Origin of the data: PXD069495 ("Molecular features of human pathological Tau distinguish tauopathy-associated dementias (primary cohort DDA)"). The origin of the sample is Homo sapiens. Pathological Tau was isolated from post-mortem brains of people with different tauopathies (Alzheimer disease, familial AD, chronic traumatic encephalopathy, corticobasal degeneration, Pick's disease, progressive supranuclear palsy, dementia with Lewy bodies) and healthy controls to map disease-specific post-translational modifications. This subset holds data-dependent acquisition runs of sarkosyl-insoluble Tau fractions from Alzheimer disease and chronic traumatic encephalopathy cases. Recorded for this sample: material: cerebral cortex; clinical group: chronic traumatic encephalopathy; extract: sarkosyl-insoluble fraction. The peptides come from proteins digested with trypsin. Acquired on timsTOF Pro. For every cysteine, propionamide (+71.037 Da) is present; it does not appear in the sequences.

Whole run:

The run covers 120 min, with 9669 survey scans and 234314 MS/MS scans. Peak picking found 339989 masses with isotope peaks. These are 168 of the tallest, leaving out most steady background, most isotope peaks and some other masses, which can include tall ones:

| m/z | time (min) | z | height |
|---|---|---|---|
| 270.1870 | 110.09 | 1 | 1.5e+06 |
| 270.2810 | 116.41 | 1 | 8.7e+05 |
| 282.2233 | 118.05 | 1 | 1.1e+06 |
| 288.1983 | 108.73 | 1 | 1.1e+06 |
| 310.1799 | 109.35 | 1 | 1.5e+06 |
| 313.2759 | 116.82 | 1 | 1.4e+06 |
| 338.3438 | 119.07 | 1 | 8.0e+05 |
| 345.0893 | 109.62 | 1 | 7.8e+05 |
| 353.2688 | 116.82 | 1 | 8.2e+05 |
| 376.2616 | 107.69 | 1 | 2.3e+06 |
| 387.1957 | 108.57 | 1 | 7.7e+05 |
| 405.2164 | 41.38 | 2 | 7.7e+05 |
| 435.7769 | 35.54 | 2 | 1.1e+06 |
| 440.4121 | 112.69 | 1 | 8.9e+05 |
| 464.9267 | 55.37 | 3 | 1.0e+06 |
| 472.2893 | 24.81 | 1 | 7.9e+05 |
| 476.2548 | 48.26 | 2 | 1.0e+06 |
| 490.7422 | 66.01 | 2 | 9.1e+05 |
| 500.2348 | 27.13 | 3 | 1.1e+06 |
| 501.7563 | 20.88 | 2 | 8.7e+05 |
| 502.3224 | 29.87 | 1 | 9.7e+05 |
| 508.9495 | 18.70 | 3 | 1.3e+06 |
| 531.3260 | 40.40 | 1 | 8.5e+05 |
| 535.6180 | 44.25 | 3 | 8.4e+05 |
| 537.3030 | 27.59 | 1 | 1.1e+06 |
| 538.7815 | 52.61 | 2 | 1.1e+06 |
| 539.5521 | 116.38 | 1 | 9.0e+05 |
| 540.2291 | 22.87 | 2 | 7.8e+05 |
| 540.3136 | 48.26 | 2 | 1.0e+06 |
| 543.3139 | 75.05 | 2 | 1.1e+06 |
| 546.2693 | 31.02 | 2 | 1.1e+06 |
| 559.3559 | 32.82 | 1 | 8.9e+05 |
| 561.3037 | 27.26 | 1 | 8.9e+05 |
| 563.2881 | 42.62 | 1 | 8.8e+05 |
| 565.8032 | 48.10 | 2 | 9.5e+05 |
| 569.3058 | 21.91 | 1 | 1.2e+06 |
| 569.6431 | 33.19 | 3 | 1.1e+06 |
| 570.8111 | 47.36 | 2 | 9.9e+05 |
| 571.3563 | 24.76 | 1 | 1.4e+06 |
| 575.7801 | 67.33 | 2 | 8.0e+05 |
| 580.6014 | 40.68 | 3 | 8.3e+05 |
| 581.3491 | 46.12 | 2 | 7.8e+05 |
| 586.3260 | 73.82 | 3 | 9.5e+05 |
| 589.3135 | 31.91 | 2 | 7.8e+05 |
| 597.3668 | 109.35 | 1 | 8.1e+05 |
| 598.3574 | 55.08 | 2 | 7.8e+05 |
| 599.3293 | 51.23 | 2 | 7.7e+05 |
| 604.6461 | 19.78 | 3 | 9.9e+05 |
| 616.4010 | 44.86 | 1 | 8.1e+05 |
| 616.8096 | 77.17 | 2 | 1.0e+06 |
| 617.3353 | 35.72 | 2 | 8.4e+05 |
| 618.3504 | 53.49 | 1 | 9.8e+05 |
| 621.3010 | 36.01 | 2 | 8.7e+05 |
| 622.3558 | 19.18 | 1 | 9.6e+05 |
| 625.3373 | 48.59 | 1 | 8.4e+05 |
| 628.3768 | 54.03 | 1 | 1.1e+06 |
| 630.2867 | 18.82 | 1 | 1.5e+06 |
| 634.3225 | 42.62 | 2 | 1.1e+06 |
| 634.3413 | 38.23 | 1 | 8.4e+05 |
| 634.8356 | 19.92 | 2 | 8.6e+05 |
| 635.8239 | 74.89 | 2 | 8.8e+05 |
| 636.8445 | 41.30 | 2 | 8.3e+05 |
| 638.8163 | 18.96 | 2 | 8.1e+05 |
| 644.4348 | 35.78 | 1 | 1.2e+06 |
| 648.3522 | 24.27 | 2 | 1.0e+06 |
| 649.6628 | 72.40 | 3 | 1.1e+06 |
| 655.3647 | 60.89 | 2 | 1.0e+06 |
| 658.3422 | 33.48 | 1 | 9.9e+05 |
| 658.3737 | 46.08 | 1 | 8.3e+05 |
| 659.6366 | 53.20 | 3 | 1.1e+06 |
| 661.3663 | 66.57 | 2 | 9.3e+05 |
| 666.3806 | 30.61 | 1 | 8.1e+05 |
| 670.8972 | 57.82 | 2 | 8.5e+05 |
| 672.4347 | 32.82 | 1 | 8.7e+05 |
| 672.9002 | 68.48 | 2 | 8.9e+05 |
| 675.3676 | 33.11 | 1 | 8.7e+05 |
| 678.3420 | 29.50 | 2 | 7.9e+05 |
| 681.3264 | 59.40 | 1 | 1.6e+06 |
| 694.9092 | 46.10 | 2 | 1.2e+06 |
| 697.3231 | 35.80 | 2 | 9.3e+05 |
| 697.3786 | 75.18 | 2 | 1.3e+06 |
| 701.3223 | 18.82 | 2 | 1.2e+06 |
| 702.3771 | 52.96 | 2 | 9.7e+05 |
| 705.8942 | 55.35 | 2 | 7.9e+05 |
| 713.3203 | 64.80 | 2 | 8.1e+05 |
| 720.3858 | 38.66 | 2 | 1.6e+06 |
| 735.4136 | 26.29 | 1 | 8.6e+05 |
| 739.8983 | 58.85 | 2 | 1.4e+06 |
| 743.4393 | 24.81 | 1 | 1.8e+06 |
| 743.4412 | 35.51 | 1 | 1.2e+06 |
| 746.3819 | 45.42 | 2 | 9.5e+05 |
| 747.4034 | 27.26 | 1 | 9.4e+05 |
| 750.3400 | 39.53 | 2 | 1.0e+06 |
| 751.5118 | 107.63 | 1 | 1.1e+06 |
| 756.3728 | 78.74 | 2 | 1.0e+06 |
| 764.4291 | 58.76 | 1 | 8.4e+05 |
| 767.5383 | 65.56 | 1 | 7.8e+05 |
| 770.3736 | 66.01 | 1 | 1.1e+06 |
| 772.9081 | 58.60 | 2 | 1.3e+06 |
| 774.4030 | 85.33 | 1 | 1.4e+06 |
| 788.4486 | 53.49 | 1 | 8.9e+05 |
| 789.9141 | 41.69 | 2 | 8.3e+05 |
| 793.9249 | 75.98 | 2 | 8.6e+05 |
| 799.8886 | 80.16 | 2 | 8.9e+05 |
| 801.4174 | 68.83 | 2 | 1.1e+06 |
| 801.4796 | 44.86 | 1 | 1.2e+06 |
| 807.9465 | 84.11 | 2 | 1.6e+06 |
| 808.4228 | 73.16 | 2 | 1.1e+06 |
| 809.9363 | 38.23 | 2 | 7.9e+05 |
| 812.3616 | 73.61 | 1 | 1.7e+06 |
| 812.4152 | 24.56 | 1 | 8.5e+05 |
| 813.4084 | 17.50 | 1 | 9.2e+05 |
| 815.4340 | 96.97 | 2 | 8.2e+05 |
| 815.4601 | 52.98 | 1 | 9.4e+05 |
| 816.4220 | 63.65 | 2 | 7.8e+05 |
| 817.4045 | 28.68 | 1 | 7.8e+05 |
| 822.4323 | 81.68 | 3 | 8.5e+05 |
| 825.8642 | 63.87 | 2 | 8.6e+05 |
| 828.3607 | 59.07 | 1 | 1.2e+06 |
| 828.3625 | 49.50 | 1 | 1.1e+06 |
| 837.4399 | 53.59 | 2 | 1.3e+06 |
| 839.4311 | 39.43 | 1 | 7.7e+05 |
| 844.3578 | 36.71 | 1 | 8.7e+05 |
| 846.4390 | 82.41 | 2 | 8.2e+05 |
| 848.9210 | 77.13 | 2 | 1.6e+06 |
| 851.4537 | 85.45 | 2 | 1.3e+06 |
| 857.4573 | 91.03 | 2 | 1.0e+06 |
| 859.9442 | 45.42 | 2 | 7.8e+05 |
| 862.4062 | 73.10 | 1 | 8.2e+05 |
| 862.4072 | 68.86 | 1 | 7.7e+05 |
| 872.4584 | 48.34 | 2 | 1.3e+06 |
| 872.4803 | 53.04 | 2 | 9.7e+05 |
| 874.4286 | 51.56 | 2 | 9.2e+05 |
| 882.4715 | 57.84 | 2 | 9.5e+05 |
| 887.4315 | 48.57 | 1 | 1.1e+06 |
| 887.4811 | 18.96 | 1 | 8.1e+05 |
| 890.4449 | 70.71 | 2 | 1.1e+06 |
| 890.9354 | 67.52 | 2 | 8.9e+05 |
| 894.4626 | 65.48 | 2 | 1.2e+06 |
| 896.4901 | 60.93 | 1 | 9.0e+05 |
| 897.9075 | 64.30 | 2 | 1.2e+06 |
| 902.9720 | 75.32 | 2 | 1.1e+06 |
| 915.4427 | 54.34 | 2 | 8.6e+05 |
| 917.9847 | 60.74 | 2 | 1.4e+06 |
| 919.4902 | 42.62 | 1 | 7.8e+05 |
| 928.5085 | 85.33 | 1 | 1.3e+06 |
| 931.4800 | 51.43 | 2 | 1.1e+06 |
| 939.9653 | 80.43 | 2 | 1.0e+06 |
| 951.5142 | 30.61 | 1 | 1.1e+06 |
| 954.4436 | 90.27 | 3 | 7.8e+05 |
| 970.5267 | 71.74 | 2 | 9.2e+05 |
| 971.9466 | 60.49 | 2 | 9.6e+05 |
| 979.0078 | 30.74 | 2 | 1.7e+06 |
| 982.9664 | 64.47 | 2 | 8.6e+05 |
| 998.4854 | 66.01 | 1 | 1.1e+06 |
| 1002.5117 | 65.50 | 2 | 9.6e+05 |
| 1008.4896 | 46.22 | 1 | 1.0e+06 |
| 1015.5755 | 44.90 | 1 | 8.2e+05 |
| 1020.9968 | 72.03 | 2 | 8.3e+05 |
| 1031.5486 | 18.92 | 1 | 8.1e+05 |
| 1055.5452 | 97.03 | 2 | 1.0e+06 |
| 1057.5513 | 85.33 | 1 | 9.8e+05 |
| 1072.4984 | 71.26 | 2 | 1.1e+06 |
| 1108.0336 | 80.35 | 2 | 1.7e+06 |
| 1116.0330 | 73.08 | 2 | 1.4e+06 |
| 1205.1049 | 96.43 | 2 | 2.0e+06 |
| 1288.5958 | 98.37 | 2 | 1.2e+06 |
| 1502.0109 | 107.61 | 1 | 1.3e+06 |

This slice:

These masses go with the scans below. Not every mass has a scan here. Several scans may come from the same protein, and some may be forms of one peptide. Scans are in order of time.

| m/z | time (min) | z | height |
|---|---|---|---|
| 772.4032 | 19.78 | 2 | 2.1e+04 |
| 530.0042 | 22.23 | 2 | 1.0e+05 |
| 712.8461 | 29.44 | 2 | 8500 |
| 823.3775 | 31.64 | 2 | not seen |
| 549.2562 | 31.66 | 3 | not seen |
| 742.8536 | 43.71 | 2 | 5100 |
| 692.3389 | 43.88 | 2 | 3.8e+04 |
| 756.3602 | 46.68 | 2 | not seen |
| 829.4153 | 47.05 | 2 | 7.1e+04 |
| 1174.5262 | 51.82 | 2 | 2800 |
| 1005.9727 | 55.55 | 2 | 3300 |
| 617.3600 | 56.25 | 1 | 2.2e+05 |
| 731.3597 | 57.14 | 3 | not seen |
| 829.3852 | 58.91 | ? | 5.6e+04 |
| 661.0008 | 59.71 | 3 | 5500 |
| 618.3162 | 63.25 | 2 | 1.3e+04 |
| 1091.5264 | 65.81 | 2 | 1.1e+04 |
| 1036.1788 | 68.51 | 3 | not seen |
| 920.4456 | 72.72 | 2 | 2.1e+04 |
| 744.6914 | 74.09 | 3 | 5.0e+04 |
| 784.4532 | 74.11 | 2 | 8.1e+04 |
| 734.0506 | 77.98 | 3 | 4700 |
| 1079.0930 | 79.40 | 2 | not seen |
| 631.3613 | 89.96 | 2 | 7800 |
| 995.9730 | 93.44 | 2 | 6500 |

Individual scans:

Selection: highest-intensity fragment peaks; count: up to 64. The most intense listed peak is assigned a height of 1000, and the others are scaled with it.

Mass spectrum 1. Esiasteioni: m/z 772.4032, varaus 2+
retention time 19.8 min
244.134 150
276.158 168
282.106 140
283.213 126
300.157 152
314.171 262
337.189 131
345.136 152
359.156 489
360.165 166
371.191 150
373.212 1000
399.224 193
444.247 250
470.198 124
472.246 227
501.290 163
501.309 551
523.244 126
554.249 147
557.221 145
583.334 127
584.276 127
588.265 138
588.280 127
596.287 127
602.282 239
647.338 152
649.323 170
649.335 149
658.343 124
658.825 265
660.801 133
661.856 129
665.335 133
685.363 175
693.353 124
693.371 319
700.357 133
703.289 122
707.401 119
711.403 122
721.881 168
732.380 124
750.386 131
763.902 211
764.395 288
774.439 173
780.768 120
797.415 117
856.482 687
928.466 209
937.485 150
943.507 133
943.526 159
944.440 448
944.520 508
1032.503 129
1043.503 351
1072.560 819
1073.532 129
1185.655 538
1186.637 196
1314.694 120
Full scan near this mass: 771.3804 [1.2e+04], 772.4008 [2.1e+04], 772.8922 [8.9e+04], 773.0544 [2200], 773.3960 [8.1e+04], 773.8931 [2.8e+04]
Peak annotations: 276.158 (y2); 373.212 (y3); 501.309 (y4); 856.482 (y8); 943.526 (y9); 1072.560 (y10); 1185.655 (y11); 1314.694 (y12); 693.371 (y13^2); 721.881 (y14^2); 359.156 (b4); 472.246 (b5); 944.440 (b10); 1043.503 (b11); 711.403 (y6-NH3); 649.335 (y12-NH3^2); 444.247 (a5); 763.902 (p-NH3^2); 314.171 (internal AEI)
Best candidate: TGAEIESGAQVKPEK
Confidence: secure
Other possibilities: none in contention

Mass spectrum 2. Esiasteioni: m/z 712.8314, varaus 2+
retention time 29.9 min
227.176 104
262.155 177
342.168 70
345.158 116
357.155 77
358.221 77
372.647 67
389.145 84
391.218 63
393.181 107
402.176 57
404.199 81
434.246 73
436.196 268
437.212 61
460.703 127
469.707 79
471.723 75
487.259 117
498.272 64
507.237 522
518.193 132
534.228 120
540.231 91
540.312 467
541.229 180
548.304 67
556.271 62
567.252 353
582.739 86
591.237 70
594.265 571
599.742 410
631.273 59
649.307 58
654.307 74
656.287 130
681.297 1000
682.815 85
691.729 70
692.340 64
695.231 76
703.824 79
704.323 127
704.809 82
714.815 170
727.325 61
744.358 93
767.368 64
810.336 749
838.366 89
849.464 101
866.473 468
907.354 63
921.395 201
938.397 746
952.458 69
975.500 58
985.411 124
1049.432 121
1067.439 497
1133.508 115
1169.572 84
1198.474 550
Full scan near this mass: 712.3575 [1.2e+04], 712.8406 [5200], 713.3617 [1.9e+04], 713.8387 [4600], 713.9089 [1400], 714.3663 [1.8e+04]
Peak annotations: 262.155 (y2); 436.196 (y3); 507.237 (y4); 594.265 (y5); 681.297 (y6); 810.336 (y7); 938.397 (y8); 469.707 (y8^2); 1067.439 (y9); 534.228 (y9^2); 1198.474 (y10); 599.742 (y10^2); 656.287 (y11^2); 227.176 (b2); 358.221 (b3); 487.259 (b4); 744.358 (b6); 460.703 (y8-H2O^2); 1049.432 (y9-H2O); 591.237 (y10-NH3^2); 727.325 (b6-NH3); 703.824 (p-H2O^2); 704.323 (p-NH3^2); 389.145 (internal MEQ); 518.193 (internal MEQE)
Best candidate: LLMEQESSACSR
Confidence: secure
Other possibilities: none in contention

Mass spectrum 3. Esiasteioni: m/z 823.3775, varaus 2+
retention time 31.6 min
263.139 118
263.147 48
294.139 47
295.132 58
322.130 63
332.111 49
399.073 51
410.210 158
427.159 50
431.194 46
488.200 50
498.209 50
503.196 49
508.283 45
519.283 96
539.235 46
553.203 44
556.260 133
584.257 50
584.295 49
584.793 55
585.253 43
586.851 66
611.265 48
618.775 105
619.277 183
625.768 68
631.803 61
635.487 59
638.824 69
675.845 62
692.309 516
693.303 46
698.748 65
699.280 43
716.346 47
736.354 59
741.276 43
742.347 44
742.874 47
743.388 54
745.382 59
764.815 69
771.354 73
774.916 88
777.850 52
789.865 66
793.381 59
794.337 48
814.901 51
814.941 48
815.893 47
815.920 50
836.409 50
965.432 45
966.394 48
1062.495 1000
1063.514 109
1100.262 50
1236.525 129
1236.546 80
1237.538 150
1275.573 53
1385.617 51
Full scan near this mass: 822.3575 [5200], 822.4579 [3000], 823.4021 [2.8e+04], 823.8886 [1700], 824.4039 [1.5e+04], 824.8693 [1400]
Peak annotations: 519.283 (y4); 836.409 (y7); 965.432 (y8); 1062.495 (y9); 1236.546 (y10); 618.775 (y10^2); 692.309 (y11^2); 263.139 (b2); 410.210 (b3); 584.257 (b4); 556.260 (a4); 332.111 (internal TDD); 488.200 (internal DDEK)
Best candidate: YVFCPETTDDEKK
Confidence: secure
Other possibilities: none in contention

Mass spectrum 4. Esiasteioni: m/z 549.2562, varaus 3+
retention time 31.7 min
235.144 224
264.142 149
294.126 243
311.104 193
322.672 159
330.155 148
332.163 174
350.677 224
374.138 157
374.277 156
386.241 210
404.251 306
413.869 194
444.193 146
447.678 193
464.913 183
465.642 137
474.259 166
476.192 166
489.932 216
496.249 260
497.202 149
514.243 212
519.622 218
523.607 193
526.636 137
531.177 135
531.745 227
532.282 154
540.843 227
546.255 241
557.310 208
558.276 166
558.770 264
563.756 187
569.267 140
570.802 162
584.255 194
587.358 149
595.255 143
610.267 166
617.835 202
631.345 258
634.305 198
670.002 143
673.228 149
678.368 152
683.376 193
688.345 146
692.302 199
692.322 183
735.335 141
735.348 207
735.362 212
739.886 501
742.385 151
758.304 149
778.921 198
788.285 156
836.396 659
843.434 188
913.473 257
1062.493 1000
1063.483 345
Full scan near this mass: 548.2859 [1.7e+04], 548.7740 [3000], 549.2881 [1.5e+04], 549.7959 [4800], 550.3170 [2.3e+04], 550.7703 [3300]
Same neutral mass as scan 3, at another charge and at about the same time. Recurring here: scan 3's b4, y7, y9 and y11^2.
Peak annotations: 404.251 (y3); 634.305 (y5); 735.348 (y6); 836.396 (y7); 1062.493 (y9); 531.745 (y9^2); 692.302 (y11^2); 584.255 (b4); 386.241 (y3-H2O); 610.267 (y10-NH3^2); 235.144 (a2)
Best candidate: YVFCPETTDDEKK
Confidence: secure
Other possibilities: none in contention

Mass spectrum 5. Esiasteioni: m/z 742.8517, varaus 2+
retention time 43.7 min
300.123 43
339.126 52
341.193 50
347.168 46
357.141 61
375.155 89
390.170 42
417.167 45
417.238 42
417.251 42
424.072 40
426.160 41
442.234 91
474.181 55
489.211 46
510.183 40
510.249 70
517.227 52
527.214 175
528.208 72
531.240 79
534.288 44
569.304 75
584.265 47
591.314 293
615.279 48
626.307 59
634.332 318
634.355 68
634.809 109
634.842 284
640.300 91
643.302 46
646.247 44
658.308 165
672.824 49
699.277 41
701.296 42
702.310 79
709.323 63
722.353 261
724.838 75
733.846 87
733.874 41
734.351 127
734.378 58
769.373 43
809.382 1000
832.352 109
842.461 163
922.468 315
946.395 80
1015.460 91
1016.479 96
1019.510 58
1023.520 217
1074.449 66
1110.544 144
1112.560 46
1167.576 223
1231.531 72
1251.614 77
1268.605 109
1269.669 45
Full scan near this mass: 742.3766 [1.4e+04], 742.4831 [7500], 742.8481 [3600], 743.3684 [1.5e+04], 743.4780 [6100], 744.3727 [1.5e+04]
Peak annotations: 417.251 (y3); 591.314 (y5); 722.353 (y6); 809.382 (y7); 922.468 (y8); 1023.520 (y9); 1110.544 (y10); 1167.576 (y11); 1268.605 (y12); 634.809 (y12^2); 375.155 (b4); 626.307 (y12-NH3^2); 300.123 (b3-H2O); 357.141 (b4-H2O); 658.308 (b7-H2O); 733.846 (p-H2O^2); 734.351 (p-H2O^2 13C)
Best candidate: SETGSTISMSSLER
Confidence: secure
Other possibilities: none in contention

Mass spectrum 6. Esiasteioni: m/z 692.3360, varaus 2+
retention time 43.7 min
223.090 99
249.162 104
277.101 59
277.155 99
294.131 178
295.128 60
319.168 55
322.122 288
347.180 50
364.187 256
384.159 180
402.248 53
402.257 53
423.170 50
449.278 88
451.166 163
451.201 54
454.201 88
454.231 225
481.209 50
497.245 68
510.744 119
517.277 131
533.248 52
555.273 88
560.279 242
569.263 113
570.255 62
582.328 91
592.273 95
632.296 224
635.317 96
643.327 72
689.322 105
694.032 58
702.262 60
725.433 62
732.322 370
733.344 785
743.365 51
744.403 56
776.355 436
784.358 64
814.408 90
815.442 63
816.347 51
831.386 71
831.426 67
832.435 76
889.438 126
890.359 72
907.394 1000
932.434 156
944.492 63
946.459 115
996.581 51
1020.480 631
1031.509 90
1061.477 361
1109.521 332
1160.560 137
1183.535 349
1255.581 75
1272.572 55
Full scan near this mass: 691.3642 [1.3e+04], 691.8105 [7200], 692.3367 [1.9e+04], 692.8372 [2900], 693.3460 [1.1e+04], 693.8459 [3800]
Peak annotations: 402.248 (y3); 517.277 (y4); 632.296 (y5); 733.344 (y6); 907.394 (y7); 454.201 (y7^2); 1020.480 (y8); 510.744 (y8^2); 1183.535 (y9); 592.273 (y9^2); 364.187 (b3); 890.359 (y7-NH3); 451.201 (internal YLC)
Best candidate: TVYLCTDDNLR
Confidence: secure
Other possibilities: none in contention
Probably mixed in: CFETVYDGYSK (2+, m/z 691.81): 322.122 (b2); 451.166 (b3); 454.231 (y4); 732.322 (y6); 831.386 (y7); 932.434 (y8); 1061.477 (y9)

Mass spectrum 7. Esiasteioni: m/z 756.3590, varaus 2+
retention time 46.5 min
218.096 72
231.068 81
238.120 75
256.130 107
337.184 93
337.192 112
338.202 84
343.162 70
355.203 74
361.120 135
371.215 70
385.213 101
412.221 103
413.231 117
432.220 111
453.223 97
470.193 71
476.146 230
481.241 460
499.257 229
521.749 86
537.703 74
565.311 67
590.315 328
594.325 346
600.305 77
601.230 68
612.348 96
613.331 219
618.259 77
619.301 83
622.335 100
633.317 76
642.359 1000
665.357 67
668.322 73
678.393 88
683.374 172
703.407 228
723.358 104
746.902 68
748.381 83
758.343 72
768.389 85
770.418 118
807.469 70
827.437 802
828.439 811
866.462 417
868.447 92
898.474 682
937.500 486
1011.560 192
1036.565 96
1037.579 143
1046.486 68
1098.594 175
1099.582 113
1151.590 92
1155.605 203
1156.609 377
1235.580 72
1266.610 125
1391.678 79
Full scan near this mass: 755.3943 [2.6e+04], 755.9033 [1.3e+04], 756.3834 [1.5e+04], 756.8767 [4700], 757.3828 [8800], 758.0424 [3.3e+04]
Peak annotations: 590.315 (y5); 703.407 (y6); 866.462 (y7); 937.500 (y8); 1036.565 (y9); 1151.590 (y10); 1266.610 (y11); 361.120 (b3); 476.146 (b4); 218.096 (a2)
Best candidate: CADDVAYINVETK
Confidence: secure
Other possibilities: none in contention

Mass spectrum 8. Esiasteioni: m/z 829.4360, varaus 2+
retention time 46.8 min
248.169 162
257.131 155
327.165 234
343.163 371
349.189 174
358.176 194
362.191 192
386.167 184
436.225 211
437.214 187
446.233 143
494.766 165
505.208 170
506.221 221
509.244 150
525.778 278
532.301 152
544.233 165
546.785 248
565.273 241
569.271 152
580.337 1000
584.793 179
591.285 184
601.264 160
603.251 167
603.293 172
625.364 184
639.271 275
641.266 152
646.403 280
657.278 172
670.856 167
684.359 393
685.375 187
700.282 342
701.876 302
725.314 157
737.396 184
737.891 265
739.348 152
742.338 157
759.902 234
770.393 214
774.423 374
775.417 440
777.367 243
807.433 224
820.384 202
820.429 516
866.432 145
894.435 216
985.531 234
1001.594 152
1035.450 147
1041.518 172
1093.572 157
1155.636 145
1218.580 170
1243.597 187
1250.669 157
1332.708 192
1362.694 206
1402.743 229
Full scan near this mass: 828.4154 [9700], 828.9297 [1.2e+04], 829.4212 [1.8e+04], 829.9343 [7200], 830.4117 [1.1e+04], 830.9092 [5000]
Peak annotations: 349.189 (y3); 436.225 (y4); 774.423 (y7); 1001.594 (y9); 580.337 (y11^2); 1402.743 (y14); 701.876 (y14^2); 737.396 (y15^2); 327.165 (b4); 657.278 (b8); 639.271 (b8-H2O); 866.432 (b10-H2O); 1362.694 (b15-H2O); 820.429 (p-H2O^2); 737.891 (y15^2 13C)
Best candidate: (ac)-AAAAGDGTVKPLQSAMK
Confidence: secure
Other possibilities: none in contention

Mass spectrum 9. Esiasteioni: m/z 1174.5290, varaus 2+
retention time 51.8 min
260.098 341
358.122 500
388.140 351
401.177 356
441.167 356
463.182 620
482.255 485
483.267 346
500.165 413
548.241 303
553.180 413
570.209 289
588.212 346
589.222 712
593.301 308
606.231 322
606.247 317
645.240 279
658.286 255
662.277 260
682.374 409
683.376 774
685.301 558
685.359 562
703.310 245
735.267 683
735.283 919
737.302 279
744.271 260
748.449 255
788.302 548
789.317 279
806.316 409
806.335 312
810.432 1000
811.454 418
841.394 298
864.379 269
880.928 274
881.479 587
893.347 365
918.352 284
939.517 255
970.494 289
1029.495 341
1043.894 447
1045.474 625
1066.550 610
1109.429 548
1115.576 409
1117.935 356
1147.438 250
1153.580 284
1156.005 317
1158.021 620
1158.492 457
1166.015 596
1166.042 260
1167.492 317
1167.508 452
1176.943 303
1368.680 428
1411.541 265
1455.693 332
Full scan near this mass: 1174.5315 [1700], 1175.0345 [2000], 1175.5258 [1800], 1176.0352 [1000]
Peak annotations: 482.255 (y4); 682.374 (y6); 810.432 (y7); 881.479 (y8); 1066.550 (y10); 1153.580 (y11); 1368.680 (y13); 1455.693 (y14); 880.928 (y17^2); 1045.474 (y20^2); 388.140 (b3); 588.212 (b5); 735.283 (b6); 806.316 (b7); 893.347 (b8); 570.209 (b5-H2O); 788.302 (b7-H2O); 1166.015 (p-NH3^2)
Best candidate: EEEEAFASSQSSQGAQSLTFSK
Confidence: secure
Other possibilities: none in contention

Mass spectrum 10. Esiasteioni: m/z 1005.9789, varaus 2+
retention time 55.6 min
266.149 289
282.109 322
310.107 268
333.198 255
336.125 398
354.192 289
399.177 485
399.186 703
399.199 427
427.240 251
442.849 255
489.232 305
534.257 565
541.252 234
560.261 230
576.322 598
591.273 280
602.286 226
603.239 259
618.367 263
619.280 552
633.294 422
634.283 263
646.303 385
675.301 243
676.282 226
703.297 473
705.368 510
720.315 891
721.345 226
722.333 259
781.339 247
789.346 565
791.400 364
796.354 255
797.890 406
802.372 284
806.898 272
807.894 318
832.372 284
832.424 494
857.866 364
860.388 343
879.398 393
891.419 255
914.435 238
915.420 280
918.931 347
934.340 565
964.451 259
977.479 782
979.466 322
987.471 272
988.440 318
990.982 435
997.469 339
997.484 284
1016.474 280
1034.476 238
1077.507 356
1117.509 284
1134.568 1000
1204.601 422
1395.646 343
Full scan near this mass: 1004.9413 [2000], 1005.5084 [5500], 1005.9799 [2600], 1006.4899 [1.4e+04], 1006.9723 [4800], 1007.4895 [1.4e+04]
Peak annotations: 333.198 (y2); 576.322 (y4); 791.400 (y6); 977.479 (y7); 1204.601 (y10); 806.898 (y14^2); 399.186 (b4); 619.280 (b6); 720.315 (b7); 1034.476 (b11); 797.890 (y14-H2O^2); 266.149 (b3-H2O); 789.346 (b8-H2O); 860.388 (b9-H2O); 1016.474 (b11-H2O); 591.273 (a6); 997.469 (p-NH3^2)
Best candidate: SPVDYGTSAGVWSQDKWK
Confidence: probable
Other possibilities: none in contention

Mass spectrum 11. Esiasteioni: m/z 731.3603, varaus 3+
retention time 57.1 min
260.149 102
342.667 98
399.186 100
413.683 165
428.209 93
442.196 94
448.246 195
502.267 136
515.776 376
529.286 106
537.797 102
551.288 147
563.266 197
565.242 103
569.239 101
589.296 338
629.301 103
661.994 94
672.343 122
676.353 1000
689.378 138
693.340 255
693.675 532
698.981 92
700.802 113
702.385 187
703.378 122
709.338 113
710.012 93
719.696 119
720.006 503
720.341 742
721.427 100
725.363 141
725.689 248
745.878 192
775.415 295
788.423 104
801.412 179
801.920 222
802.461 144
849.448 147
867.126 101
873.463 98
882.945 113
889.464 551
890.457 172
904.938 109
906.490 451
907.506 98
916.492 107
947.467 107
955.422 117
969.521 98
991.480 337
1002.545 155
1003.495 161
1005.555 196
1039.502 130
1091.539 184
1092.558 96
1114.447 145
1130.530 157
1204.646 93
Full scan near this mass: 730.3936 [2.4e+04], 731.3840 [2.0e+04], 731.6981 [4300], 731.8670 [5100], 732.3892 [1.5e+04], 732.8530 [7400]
Peak annotations: 448.246 (y4); 563.266 (y5); 676.353 (y6); 775.415 (y7); 889.464 (y8); 1002.545 (y9); 1204.646 (y11); 801.412 (y14^2); 882.945 (y15^2); 947.467 (y16^2); 1039.502 (y18^2); 693.340 (y18^3); 700.802 (b12-NH3^2); 725.689 (p-NH3^3); 693.675 (y18^3 13C); 801.920 (y14^2 13C)
Best candidate: NPSEYPHYTTINVLDTEAK
Confidence: secure
Other possibilities: none in contention

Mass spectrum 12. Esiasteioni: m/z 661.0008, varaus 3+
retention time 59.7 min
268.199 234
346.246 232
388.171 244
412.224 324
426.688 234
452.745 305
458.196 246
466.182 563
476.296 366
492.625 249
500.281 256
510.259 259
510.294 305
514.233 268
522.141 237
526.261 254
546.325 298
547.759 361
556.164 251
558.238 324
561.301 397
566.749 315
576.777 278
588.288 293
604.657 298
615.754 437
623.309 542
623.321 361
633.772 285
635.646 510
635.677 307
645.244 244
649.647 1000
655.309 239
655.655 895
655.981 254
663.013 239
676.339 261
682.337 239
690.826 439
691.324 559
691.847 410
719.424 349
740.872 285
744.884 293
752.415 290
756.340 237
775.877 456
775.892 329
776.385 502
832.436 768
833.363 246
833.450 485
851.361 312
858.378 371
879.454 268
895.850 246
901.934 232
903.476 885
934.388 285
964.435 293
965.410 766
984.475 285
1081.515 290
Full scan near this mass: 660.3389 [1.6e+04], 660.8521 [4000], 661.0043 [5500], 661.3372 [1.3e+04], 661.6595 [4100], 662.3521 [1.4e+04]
Peak annotations: 346.246 (y3); 832.436 (y7); 903.476 (y8); 412.224 (b4); 965.410 (b8); 500.281 (y9-NH3^2); 776.385 (y13-H2O^2); 833.363 (b7-NH3); 566.749 (b10-NH3^2); 655.309 (p-NH3^3)
Best candidate: NPSIHWDDIADLEEAKK
Confidence: probable
Other possibilities: none in contention

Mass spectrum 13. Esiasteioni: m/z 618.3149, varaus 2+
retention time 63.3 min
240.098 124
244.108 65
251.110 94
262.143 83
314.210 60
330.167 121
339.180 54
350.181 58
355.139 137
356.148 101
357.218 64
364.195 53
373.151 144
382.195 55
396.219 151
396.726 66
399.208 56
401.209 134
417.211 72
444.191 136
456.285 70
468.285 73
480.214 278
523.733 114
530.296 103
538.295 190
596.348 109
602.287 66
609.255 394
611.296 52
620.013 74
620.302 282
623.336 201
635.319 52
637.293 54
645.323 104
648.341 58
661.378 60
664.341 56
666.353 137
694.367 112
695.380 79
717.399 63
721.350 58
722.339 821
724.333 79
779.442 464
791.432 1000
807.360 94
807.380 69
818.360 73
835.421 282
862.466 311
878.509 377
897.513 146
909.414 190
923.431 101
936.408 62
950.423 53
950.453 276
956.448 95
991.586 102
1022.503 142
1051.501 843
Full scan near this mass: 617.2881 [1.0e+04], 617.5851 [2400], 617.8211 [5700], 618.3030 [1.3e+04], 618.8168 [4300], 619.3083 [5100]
Peak annotations: 480.214 (y4); 609.255 (y5); 722.339 (y6); 835.421 (y7); 950.453 (y8); 1051.501 (y9); 401.209 (b4); 330.167 (internal ITD)
Best candidate: AITDIIEMDSK
Confidence: secure
Other possibilities: none in contention

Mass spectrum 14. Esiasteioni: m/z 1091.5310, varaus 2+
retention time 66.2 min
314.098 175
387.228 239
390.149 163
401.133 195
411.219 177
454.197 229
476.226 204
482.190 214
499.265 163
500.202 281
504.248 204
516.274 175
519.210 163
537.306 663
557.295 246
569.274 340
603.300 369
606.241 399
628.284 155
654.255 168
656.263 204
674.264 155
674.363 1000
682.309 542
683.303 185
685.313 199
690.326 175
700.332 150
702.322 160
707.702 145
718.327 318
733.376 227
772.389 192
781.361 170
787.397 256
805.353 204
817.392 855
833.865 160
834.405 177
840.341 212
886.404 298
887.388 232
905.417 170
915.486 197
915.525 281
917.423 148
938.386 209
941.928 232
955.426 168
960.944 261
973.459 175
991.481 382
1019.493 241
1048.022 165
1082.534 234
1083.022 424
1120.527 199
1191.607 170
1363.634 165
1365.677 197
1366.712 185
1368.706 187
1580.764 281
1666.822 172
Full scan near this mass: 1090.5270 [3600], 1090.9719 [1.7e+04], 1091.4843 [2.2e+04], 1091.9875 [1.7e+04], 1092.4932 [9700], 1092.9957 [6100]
Peak annotations: 537.306 (y5); 674.363 (y6); 1191.607 (y10); 1365.677 (y12); 1666.822 (y15); 941.928 (y17^2); 991.481 (y18^2); 1048.022 (y19^2); 387.228 (b4); 516.274 (b5); 603.300 (b6); 718.327 (b7); 817.392 (b8); 886.404 (b9-H2O); 973.459 (b10-H2O); 1120.527 (b11-H2O); 1082.534 (p-H2O^2); 1083.022 (p-NH3^2)
Best candidate: SIVSESDVSSFEIQHSGFVK
Confidence: secure
Other possibilities: none in contention

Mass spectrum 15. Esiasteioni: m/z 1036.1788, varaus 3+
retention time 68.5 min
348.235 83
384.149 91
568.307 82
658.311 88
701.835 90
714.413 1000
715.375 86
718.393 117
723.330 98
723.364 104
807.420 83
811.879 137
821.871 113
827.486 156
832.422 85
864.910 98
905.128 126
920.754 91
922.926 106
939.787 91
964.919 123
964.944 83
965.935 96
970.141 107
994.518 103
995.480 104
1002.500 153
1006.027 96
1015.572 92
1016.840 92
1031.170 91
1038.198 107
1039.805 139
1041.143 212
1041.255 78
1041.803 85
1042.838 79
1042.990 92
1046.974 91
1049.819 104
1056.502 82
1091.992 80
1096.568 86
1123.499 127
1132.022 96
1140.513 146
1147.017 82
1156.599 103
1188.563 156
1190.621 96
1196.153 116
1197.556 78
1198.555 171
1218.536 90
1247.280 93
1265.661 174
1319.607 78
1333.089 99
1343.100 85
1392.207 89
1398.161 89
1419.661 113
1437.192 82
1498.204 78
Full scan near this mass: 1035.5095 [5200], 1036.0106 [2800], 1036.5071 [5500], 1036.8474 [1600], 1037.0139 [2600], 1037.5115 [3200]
Peak annotations: 714.413 (y7); 827.486 (y8); 1015.572 (y10); 1265.661 (y12); 718.393 (y14^2); 658.311 (b6); 723.330 (b13^2); 964.944 (b18^2); 1140.513 (b21^2); 1437.192 (b27^2); 1188.563 (b22-NH3^2); 568.307 (internal PGNVIS)
Best candidate: ISLNDDEEEKGTNPEGLSYSTLPGNVISK
Confidence: probable
Other possibilities: none in contention

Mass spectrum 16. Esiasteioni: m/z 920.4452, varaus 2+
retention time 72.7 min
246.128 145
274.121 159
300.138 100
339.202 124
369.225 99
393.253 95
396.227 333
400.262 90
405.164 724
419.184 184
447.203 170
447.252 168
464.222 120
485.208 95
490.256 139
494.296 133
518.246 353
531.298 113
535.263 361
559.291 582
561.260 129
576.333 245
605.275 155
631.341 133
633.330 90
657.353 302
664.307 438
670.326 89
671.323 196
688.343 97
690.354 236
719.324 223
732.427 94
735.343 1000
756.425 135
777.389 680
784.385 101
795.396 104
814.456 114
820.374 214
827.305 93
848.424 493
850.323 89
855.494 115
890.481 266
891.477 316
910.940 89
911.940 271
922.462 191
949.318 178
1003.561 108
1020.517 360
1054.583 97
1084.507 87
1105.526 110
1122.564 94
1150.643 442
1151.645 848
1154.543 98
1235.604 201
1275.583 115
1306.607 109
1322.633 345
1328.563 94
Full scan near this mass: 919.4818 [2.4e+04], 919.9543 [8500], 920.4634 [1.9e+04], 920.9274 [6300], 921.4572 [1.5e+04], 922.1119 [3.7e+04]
Peak annotations: no assignments
Best candidate: unassigned

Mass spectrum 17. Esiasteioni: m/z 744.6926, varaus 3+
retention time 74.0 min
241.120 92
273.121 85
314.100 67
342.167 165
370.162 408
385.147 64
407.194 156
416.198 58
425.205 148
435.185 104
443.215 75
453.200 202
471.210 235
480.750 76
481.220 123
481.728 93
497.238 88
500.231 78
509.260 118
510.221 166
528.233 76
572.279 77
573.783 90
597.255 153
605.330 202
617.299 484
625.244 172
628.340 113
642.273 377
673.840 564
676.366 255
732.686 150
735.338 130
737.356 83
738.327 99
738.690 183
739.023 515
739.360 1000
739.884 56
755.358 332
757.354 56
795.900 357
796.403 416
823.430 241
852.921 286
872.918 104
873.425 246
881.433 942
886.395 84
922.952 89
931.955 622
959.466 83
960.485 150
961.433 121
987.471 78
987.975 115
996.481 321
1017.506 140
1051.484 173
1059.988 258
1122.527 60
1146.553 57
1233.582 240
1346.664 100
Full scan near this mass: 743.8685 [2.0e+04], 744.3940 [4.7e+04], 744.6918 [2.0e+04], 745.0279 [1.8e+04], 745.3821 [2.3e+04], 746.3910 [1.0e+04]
Peak annotations: 1346.664 (y12); 673.840 (y12^2); 852.921 (y16^2); 886.395 (b9); 738.690 (p-H2O^3)
Best candidate: SHSDTSIASRGAPESCNDKAK
Confidence: uncertain
Other possibilities: none in contention

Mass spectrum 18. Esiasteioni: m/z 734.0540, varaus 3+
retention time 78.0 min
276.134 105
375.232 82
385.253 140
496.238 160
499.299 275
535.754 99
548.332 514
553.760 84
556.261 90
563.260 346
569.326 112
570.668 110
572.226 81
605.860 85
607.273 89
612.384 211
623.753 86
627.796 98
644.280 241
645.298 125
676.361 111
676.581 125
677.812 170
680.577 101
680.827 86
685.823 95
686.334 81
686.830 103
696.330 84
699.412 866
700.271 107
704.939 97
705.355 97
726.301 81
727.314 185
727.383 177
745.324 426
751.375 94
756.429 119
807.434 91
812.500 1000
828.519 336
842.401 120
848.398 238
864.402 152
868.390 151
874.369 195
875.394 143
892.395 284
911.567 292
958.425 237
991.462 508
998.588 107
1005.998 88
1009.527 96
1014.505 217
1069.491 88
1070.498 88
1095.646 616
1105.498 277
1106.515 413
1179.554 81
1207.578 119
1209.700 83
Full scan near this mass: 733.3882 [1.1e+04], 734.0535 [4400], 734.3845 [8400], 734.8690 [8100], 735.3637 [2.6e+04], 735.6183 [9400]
Peak annotations: 385.253 (y3); 499.299 (y4); 612.384 (y5); 699.412 (y6); 812.500 (y7); 911.567 (y8); 998.588 (y9); 1095.646 (y10); 548.332 (y10^2); 1209.700 (y11); 644.280 (b5); 745.324 (b6); 892.395 (b7); 991.462 (b8); 496.238 (b8^2); 1105.498 (b9); 645.298 (b11^2); 751.375 (b13^2); 727.314 (b6-H2O); 685.823 (b12-H2O^2); 864.402 (a7)
Best candidate: SHQQYTFVNPSVLSLNPIR
Confidence: secure
Other possibilities: none in contention

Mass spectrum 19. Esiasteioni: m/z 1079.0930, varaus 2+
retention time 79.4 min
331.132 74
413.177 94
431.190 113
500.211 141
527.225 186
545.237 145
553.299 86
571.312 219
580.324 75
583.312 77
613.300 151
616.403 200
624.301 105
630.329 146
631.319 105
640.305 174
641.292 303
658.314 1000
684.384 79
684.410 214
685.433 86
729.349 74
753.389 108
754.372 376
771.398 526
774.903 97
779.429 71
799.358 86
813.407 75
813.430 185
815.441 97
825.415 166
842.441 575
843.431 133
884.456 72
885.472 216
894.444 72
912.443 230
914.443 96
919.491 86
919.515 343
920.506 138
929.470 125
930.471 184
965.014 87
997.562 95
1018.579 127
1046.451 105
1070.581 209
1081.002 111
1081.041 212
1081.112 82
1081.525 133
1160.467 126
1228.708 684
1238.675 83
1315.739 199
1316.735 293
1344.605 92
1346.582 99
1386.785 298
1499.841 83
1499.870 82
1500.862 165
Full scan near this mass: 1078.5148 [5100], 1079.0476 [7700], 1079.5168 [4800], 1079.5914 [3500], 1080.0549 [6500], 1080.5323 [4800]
Peak annotations: 616.403 (y6); 919.515 (y9); 1018.579 (y10); 1228.708 (y12); 1315.739 (y13); 1386.785 (y14); 1499.870 (y15); 431.190 (b4); 545.237 (b5); 658.314 (b6); 771.398 (b7); 842.441 (b8); 929.470 (b9); 1238.675 (b12); 815.441 (y8-NH3); 413.177 (b4-H2O); 527.225 (b5-H2O); 640.305 (b6-H2O); 641.292 (b6-NH3); 753.389 (b7-H2O); 754.372 (b7-NH3); 825.415 (b8-NH3); 912.443 (b9-NH3); 1070.581 (p-NH3^2); 1316.735 (y13 13C)
Best candidate: NSQTNIIASPLVSTDSVLVAK
Confidence: probable
Other possibilities: none in contention

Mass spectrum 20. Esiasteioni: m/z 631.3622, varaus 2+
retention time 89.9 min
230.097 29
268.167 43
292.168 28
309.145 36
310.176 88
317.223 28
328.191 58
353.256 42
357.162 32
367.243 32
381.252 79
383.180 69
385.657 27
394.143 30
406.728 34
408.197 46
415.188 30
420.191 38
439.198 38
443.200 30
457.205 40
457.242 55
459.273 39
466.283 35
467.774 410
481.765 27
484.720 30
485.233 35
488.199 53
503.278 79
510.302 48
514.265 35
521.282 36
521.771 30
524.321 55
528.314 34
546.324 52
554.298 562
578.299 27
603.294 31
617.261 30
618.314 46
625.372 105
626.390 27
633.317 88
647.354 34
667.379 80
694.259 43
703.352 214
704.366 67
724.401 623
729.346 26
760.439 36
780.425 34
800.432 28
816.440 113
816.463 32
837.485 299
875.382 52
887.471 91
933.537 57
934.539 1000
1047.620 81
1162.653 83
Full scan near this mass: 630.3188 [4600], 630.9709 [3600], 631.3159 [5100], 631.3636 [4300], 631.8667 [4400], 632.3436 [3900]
Peak annotations: 310.176 (y2); 457.242 (y3); 554.298 (y4); 667.379 (y5); 724.401 (y6); 837.485 (y7); 934.539 (y8); 467.774 (y8^2); 1047.620 (y9); 524.321 (y9^2); 1162.653 (y10); 328.191 (b3); 268.167 (internal PLG); 381.252 (internal LPLG); 625.372 (internal PLGLPF)
Best candidate: VDLPLGLPFYK
Confidence: secure
Other possibilities: none in contention

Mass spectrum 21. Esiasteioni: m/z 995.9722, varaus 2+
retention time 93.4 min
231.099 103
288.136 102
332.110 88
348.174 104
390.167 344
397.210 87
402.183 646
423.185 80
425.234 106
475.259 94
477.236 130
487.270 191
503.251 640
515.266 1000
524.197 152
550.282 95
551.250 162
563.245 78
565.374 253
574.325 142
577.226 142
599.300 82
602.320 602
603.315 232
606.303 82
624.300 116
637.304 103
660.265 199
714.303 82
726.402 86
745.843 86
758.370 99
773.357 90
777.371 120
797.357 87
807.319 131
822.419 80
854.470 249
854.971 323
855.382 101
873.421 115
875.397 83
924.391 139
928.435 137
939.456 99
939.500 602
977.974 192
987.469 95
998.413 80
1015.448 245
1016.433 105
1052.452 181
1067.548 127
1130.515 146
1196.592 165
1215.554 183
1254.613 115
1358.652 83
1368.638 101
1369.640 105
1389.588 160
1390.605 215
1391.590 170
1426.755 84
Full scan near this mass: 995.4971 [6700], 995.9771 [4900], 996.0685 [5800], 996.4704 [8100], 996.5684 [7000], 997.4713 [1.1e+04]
Peak annotations: 348.174 (y3); 924.391 (y8); 1052.452 (y9); 288.136 (b2); 402.183 (b3); 515.266 (b4); 939.500 (b8); 1067.548 (b9); 1196.592 (b10); 1368.638 (b12); 822.419 (b7-H2O); 487.270 (a4); 987.469 (p-NH3^2); 425.234 (internal PLDV); 1369.640 (b12 13C)
Best candidate: CLNLPLDVQEGDFQTEV
Confidence: secure
Other possibilities: none in contention

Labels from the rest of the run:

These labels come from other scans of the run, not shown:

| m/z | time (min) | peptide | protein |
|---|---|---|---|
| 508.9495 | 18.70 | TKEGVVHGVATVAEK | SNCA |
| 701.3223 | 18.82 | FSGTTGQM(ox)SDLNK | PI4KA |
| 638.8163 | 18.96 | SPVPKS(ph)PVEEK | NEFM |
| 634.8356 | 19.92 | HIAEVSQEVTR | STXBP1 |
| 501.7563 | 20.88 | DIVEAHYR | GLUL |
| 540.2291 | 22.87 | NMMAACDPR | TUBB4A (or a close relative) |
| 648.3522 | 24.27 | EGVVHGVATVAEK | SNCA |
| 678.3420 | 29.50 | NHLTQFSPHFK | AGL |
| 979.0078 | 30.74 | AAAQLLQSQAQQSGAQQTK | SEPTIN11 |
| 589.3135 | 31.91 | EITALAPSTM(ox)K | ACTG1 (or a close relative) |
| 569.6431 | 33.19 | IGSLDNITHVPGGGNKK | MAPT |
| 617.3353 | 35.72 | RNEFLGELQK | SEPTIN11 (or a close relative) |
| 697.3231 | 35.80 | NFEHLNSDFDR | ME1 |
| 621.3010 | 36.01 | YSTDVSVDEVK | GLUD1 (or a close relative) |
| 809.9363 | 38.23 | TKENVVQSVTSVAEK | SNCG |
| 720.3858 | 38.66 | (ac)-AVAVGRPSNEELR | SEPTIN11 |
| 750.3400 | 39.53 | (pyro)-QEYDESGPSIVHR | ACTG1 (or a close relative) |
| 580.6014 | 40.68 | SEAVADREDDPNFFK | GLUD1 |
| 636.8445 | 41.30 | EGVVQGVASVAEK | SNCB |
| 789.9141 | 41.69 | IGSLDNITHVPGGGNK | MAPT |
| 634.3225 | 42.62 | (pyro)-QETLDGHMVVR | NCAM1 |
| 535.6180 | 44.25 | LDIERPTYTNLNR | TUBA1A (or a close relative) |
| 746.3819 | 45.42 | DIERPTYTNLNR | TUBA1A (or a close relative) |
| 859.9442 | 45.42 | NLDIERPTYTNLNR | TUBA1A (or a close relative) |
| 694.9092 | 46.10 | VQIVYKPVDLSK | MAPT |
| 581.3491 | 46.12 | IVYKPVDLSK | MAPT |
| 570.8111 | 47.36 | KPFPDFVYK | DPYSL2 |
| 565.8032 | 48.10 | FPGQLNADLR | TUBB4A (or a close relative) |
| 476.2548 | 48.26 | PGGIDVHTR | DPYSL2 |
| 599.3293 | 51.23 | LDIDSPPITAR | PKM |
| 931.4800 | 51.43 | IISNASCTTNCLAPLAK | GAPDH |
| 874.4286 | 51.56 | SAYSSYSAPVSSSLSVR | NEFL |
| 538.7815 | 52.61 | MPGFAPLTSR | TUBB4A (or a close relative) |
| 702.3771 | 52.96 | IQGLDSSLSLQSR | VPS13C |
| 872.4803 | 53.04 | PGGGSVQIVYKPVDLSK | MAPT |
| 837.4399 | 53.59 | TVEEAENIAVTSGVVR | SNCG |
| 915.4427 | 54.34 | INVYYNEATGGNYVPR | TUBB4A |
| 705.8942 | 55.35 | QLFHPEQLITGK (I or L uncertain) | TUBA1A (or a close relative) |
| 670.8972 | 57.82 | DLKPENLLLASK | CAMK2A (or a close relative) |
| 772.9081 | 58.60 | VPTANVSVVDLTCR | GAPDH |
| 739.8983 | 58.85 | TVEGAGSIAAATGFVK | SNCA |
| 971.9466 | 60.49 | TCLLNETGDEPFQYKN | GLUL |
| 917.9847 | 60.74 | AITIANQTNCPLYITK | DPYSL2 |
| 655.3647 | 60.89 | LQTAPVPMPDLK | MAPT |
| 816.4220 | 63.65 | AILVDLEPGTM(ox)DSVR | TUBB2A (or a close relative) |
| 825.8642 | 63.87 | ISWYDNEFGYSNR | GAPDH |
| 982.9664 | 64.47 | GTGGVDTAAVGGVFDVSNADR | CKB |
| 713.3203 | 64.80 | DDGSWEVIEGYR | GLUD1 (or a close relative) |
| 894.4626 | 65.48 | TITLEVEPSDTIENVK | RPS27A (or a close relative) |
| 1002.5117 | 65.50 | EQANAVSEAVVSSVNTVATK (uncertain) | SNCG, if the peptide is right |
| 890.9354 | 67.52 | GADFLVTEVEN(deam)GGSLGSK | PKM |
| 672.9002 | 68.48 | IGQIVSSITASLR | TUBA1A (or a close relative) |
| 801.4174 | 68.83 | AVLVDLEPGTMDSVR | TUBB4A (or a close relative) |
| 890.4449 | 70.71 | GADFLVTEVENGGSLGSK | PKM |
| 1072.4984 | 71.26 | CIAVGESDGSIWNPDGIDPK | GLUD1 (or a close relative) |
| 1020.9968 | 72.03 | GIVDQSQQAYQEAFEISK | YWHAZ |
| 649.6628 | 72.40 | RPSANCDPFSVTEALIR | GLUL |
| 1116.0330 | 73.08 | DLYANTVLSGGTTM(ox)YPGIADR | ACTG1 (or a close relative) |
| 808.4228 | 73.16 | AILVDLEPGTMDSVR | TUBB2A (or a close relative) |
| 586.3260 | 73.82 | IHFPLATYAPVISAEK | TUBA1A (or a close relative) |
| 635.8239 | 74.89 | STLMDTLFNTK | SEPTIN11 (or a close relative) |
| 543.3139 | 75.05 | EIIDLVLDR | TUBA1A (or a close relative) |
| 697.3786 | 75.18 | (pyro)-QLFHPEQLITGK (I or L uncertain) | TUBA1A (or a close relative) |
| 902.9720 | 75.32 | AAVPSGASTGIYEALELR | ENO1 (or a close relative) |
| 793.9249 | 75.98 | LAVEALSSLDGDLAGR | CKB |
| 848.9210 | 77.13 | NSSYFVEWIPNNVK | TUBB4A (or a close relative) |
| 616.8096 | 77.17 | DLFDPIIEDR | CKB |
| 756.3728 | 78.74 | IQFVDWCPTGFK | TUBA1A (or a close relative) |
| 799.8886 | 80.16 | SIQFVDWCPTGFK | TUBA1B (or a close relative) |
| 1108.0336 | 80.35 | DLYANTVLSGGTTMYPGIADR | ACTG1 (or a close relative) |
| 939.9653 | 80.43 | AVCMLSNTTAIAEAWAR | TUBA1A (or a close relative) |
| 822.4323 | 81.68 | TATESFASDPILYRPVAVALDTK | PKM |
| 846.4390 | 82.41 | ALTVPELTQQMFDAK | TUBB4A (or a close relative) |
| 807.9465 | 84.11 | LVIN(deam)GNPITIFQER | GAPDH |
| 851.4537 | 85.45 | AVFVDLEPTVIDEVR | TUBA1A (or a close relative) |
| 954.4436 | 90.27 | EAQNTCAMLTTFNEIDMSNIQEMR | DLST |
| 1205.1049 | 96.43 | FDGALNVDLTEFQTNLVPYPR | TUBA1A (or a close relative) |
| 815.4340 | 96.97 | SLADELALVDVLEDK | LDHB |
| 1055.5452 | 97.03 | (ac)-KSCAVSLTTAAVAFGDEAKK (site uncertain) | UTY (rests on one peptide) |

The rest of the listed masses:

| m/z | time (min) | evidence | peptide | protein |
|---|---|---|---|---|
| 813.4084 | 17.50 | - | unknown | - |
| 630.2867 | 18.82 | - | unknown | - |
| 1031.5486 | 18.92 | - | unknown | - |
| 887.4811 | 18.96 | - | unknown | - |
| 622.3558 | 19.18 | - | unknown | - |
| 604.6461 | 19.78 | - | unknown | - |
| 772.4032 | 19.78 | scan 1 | TGAEIESGAQVKPEK | GPRASP1 |
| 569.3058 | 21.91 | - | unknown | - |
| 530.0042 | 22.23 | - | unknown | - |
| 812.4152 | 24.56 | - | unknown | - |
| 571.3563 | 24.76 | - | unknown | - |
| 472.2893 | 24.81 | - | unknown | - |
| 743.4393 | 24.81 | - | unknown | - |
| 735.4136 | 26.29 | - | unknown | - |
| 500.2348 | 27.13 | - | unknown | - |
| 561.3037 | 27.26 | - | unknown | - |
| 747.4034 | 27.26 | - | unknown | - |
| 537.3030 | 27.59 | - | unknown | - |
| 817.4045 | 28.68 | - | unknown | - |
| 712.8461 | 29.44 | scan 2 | LLMEQESSACSR | PEX11B |
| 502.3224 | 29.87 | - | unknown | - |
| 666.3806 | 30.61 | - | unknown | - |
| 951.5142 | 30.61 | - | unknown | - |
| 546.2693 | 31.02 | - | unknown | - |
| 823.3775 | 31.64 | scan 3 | YVFCPETTDDEKK | RABGEF1 |
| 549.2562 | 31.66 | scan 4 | YVFCPETTDDEKK | RABGEF1 |
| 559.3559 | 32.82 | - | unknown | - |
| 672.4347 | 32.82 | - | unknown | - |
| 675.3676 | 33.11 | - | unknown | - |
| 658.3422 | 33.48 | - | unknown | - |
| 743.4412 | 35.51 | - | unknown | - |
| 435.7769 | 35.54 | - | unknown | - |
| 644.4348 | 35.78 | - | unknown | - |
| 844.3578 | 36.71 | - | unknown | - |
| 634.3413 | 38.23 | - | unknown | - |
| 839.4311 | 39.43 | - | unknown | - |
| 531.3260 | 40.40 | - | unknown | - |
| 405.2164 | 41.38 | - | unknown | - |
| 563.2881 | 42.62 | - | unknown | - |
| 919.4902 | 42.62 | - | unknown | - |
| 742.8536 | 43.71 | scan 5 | SETGSTISMSSLER | ADGRB3 |
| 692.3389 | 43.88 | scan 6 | TVYLCTDDNLR | ADGRB3 |
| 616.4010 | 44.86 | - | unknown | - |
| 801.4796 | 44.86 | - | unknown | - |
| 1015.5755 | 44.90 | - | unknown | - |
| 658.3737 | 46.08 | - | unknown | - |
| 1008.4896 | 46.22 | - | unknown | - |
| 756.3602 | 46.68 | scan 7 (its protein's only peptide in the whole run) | CADDVAYINVETK | GSKIP (rests on one peptide) |
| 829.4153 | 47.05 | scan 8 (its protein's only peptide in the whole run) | (ac)-AAAAGDGTVKPLQSAMK | VPS9D1 (rests on one peptide) |
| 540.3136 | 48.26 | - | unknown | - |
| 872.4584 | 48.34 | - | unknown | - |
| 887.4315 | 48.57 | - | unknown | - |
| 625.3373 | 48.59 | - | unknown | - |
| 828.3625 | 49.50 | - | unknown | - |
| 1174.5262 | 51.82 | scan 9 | EEEEAFASSQSSQGAQSLTFSK | RABGEF1 |
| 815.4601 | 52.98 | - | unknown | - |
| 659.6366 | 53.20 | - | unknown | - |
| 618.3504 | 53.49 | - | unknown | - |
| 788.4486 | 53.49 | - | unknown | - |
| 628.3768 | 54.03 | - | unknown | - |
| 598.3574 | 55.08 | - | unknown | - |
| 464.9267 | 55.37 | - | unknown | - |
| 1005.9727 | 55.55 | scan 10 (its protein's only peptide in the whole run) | SPVDYGTSAGVWSQDKWK | YTHDF1 (rests on one peptide) |
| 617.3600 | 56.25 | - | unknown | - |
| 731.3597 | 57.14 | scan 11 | NPSEYPHYTTINVLDTEAK | ADGRB3 |
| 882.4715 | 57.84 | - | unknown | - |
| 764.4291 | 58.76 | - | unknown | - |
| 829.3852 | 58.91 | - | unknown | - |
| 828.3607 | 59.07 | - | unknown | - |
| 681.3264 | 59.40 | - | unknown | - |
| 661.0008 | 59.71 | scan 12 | NPSIHWDDIADLEEAKK | KATNAL1 |
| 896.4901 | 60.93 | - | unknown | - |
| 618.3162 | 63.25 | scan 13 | AITDIIEMDSK | RABGEF1 |
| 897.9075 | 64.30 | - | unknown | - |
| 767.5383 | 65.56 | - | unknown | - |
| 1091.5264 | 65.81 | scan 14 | SIVSESDVSSFEIQHSGFVK | TRIP12 |
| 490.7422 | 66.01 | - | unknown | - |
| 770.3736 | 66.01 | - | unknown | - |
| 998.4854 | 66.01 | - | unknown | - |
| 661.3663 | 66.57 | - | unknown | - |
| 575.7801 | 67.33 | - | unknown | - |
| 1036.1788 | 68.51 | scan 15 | ISLNDDEEEKGTNPEGLSYSTLPGNVISK | ADGRB3 |
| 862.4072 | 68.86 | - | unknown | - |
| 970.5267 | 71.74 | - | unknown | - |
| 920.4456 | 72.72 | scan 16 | unknown | - |
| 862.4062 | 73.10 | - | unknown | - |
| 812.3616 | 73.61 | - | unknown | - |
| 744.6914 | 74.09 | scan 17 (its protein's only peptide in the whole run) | SHSDTSIASRGAPESCNDKAK (only a guess) | RUBCN, if the peptide is right (rests on one peptide) |
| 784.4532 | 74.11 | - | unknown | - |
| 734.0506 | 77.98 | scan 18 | SHQQYTFVNPSVLSLNPIR | PLXNA2 |
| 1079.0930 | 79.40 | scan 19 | NSQTNIIASPLVSTDSVLVAK | GPRASP1 |
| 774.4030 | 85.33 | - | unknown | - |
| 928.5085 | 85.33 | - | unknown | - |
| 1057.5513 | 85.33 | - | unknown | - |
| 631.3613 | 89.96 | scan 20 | VDLPLGLPFYK | TRIP12 |
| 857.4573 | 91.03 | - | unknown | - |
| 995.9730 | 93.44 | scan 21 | CLNLPLDVQEGDFQTEV | ADGRB3 |
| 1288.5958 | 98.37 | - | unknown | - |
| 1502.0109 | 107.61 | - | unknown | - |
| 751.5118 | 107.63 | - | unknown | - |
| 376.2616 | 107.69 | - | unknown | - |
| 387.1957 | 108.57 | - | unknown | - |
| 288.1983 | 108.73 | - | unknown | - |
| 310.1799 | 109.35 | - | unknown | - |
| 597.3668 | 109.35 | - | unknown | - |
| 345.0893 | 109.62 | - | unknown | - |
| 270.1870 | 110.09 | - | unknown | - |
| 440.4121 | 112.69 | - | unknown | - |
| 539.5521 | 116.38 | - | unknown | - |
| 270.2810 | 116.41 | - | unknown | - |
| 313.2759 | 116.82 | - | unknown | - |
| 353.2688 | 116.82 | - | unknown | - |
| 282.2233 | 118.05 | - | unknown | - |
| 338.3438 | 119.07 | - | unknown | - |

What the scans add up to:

- Scans 1 and 19: 2 peptides of G-protein coupled receptor-associated sorting protein 1 (GPRASP1, Q5JY77). These scans cover residues 2-16 and 111-131 of its 1395 residues.
- Scans 3, 4, 9 and 13: 3 peptides of Rab5 GDP/GTP exchange factor (RABGEF1, Q9UJ41). These scans cover residues 64-85, 222-234 and 271-281 of its 491 residues.
- Scans 5, 6, 11, 15 and 21: 5 peptides of Adhesion G protein-coupled receptor B3 (ADGRB3, O60242). These scans cover residues 1219-1247, 1280-1290, 1401-1414, 1475-1493 and 1506-1522 of its 1522 residues.
- Scans 14 and 20: 2 peptides of E3 ubiquitin-protein ligase TRIP12 (TRIP12, Q14669). These scans cover residues 1146-1165 and 1714-1724 of its 1992 residues.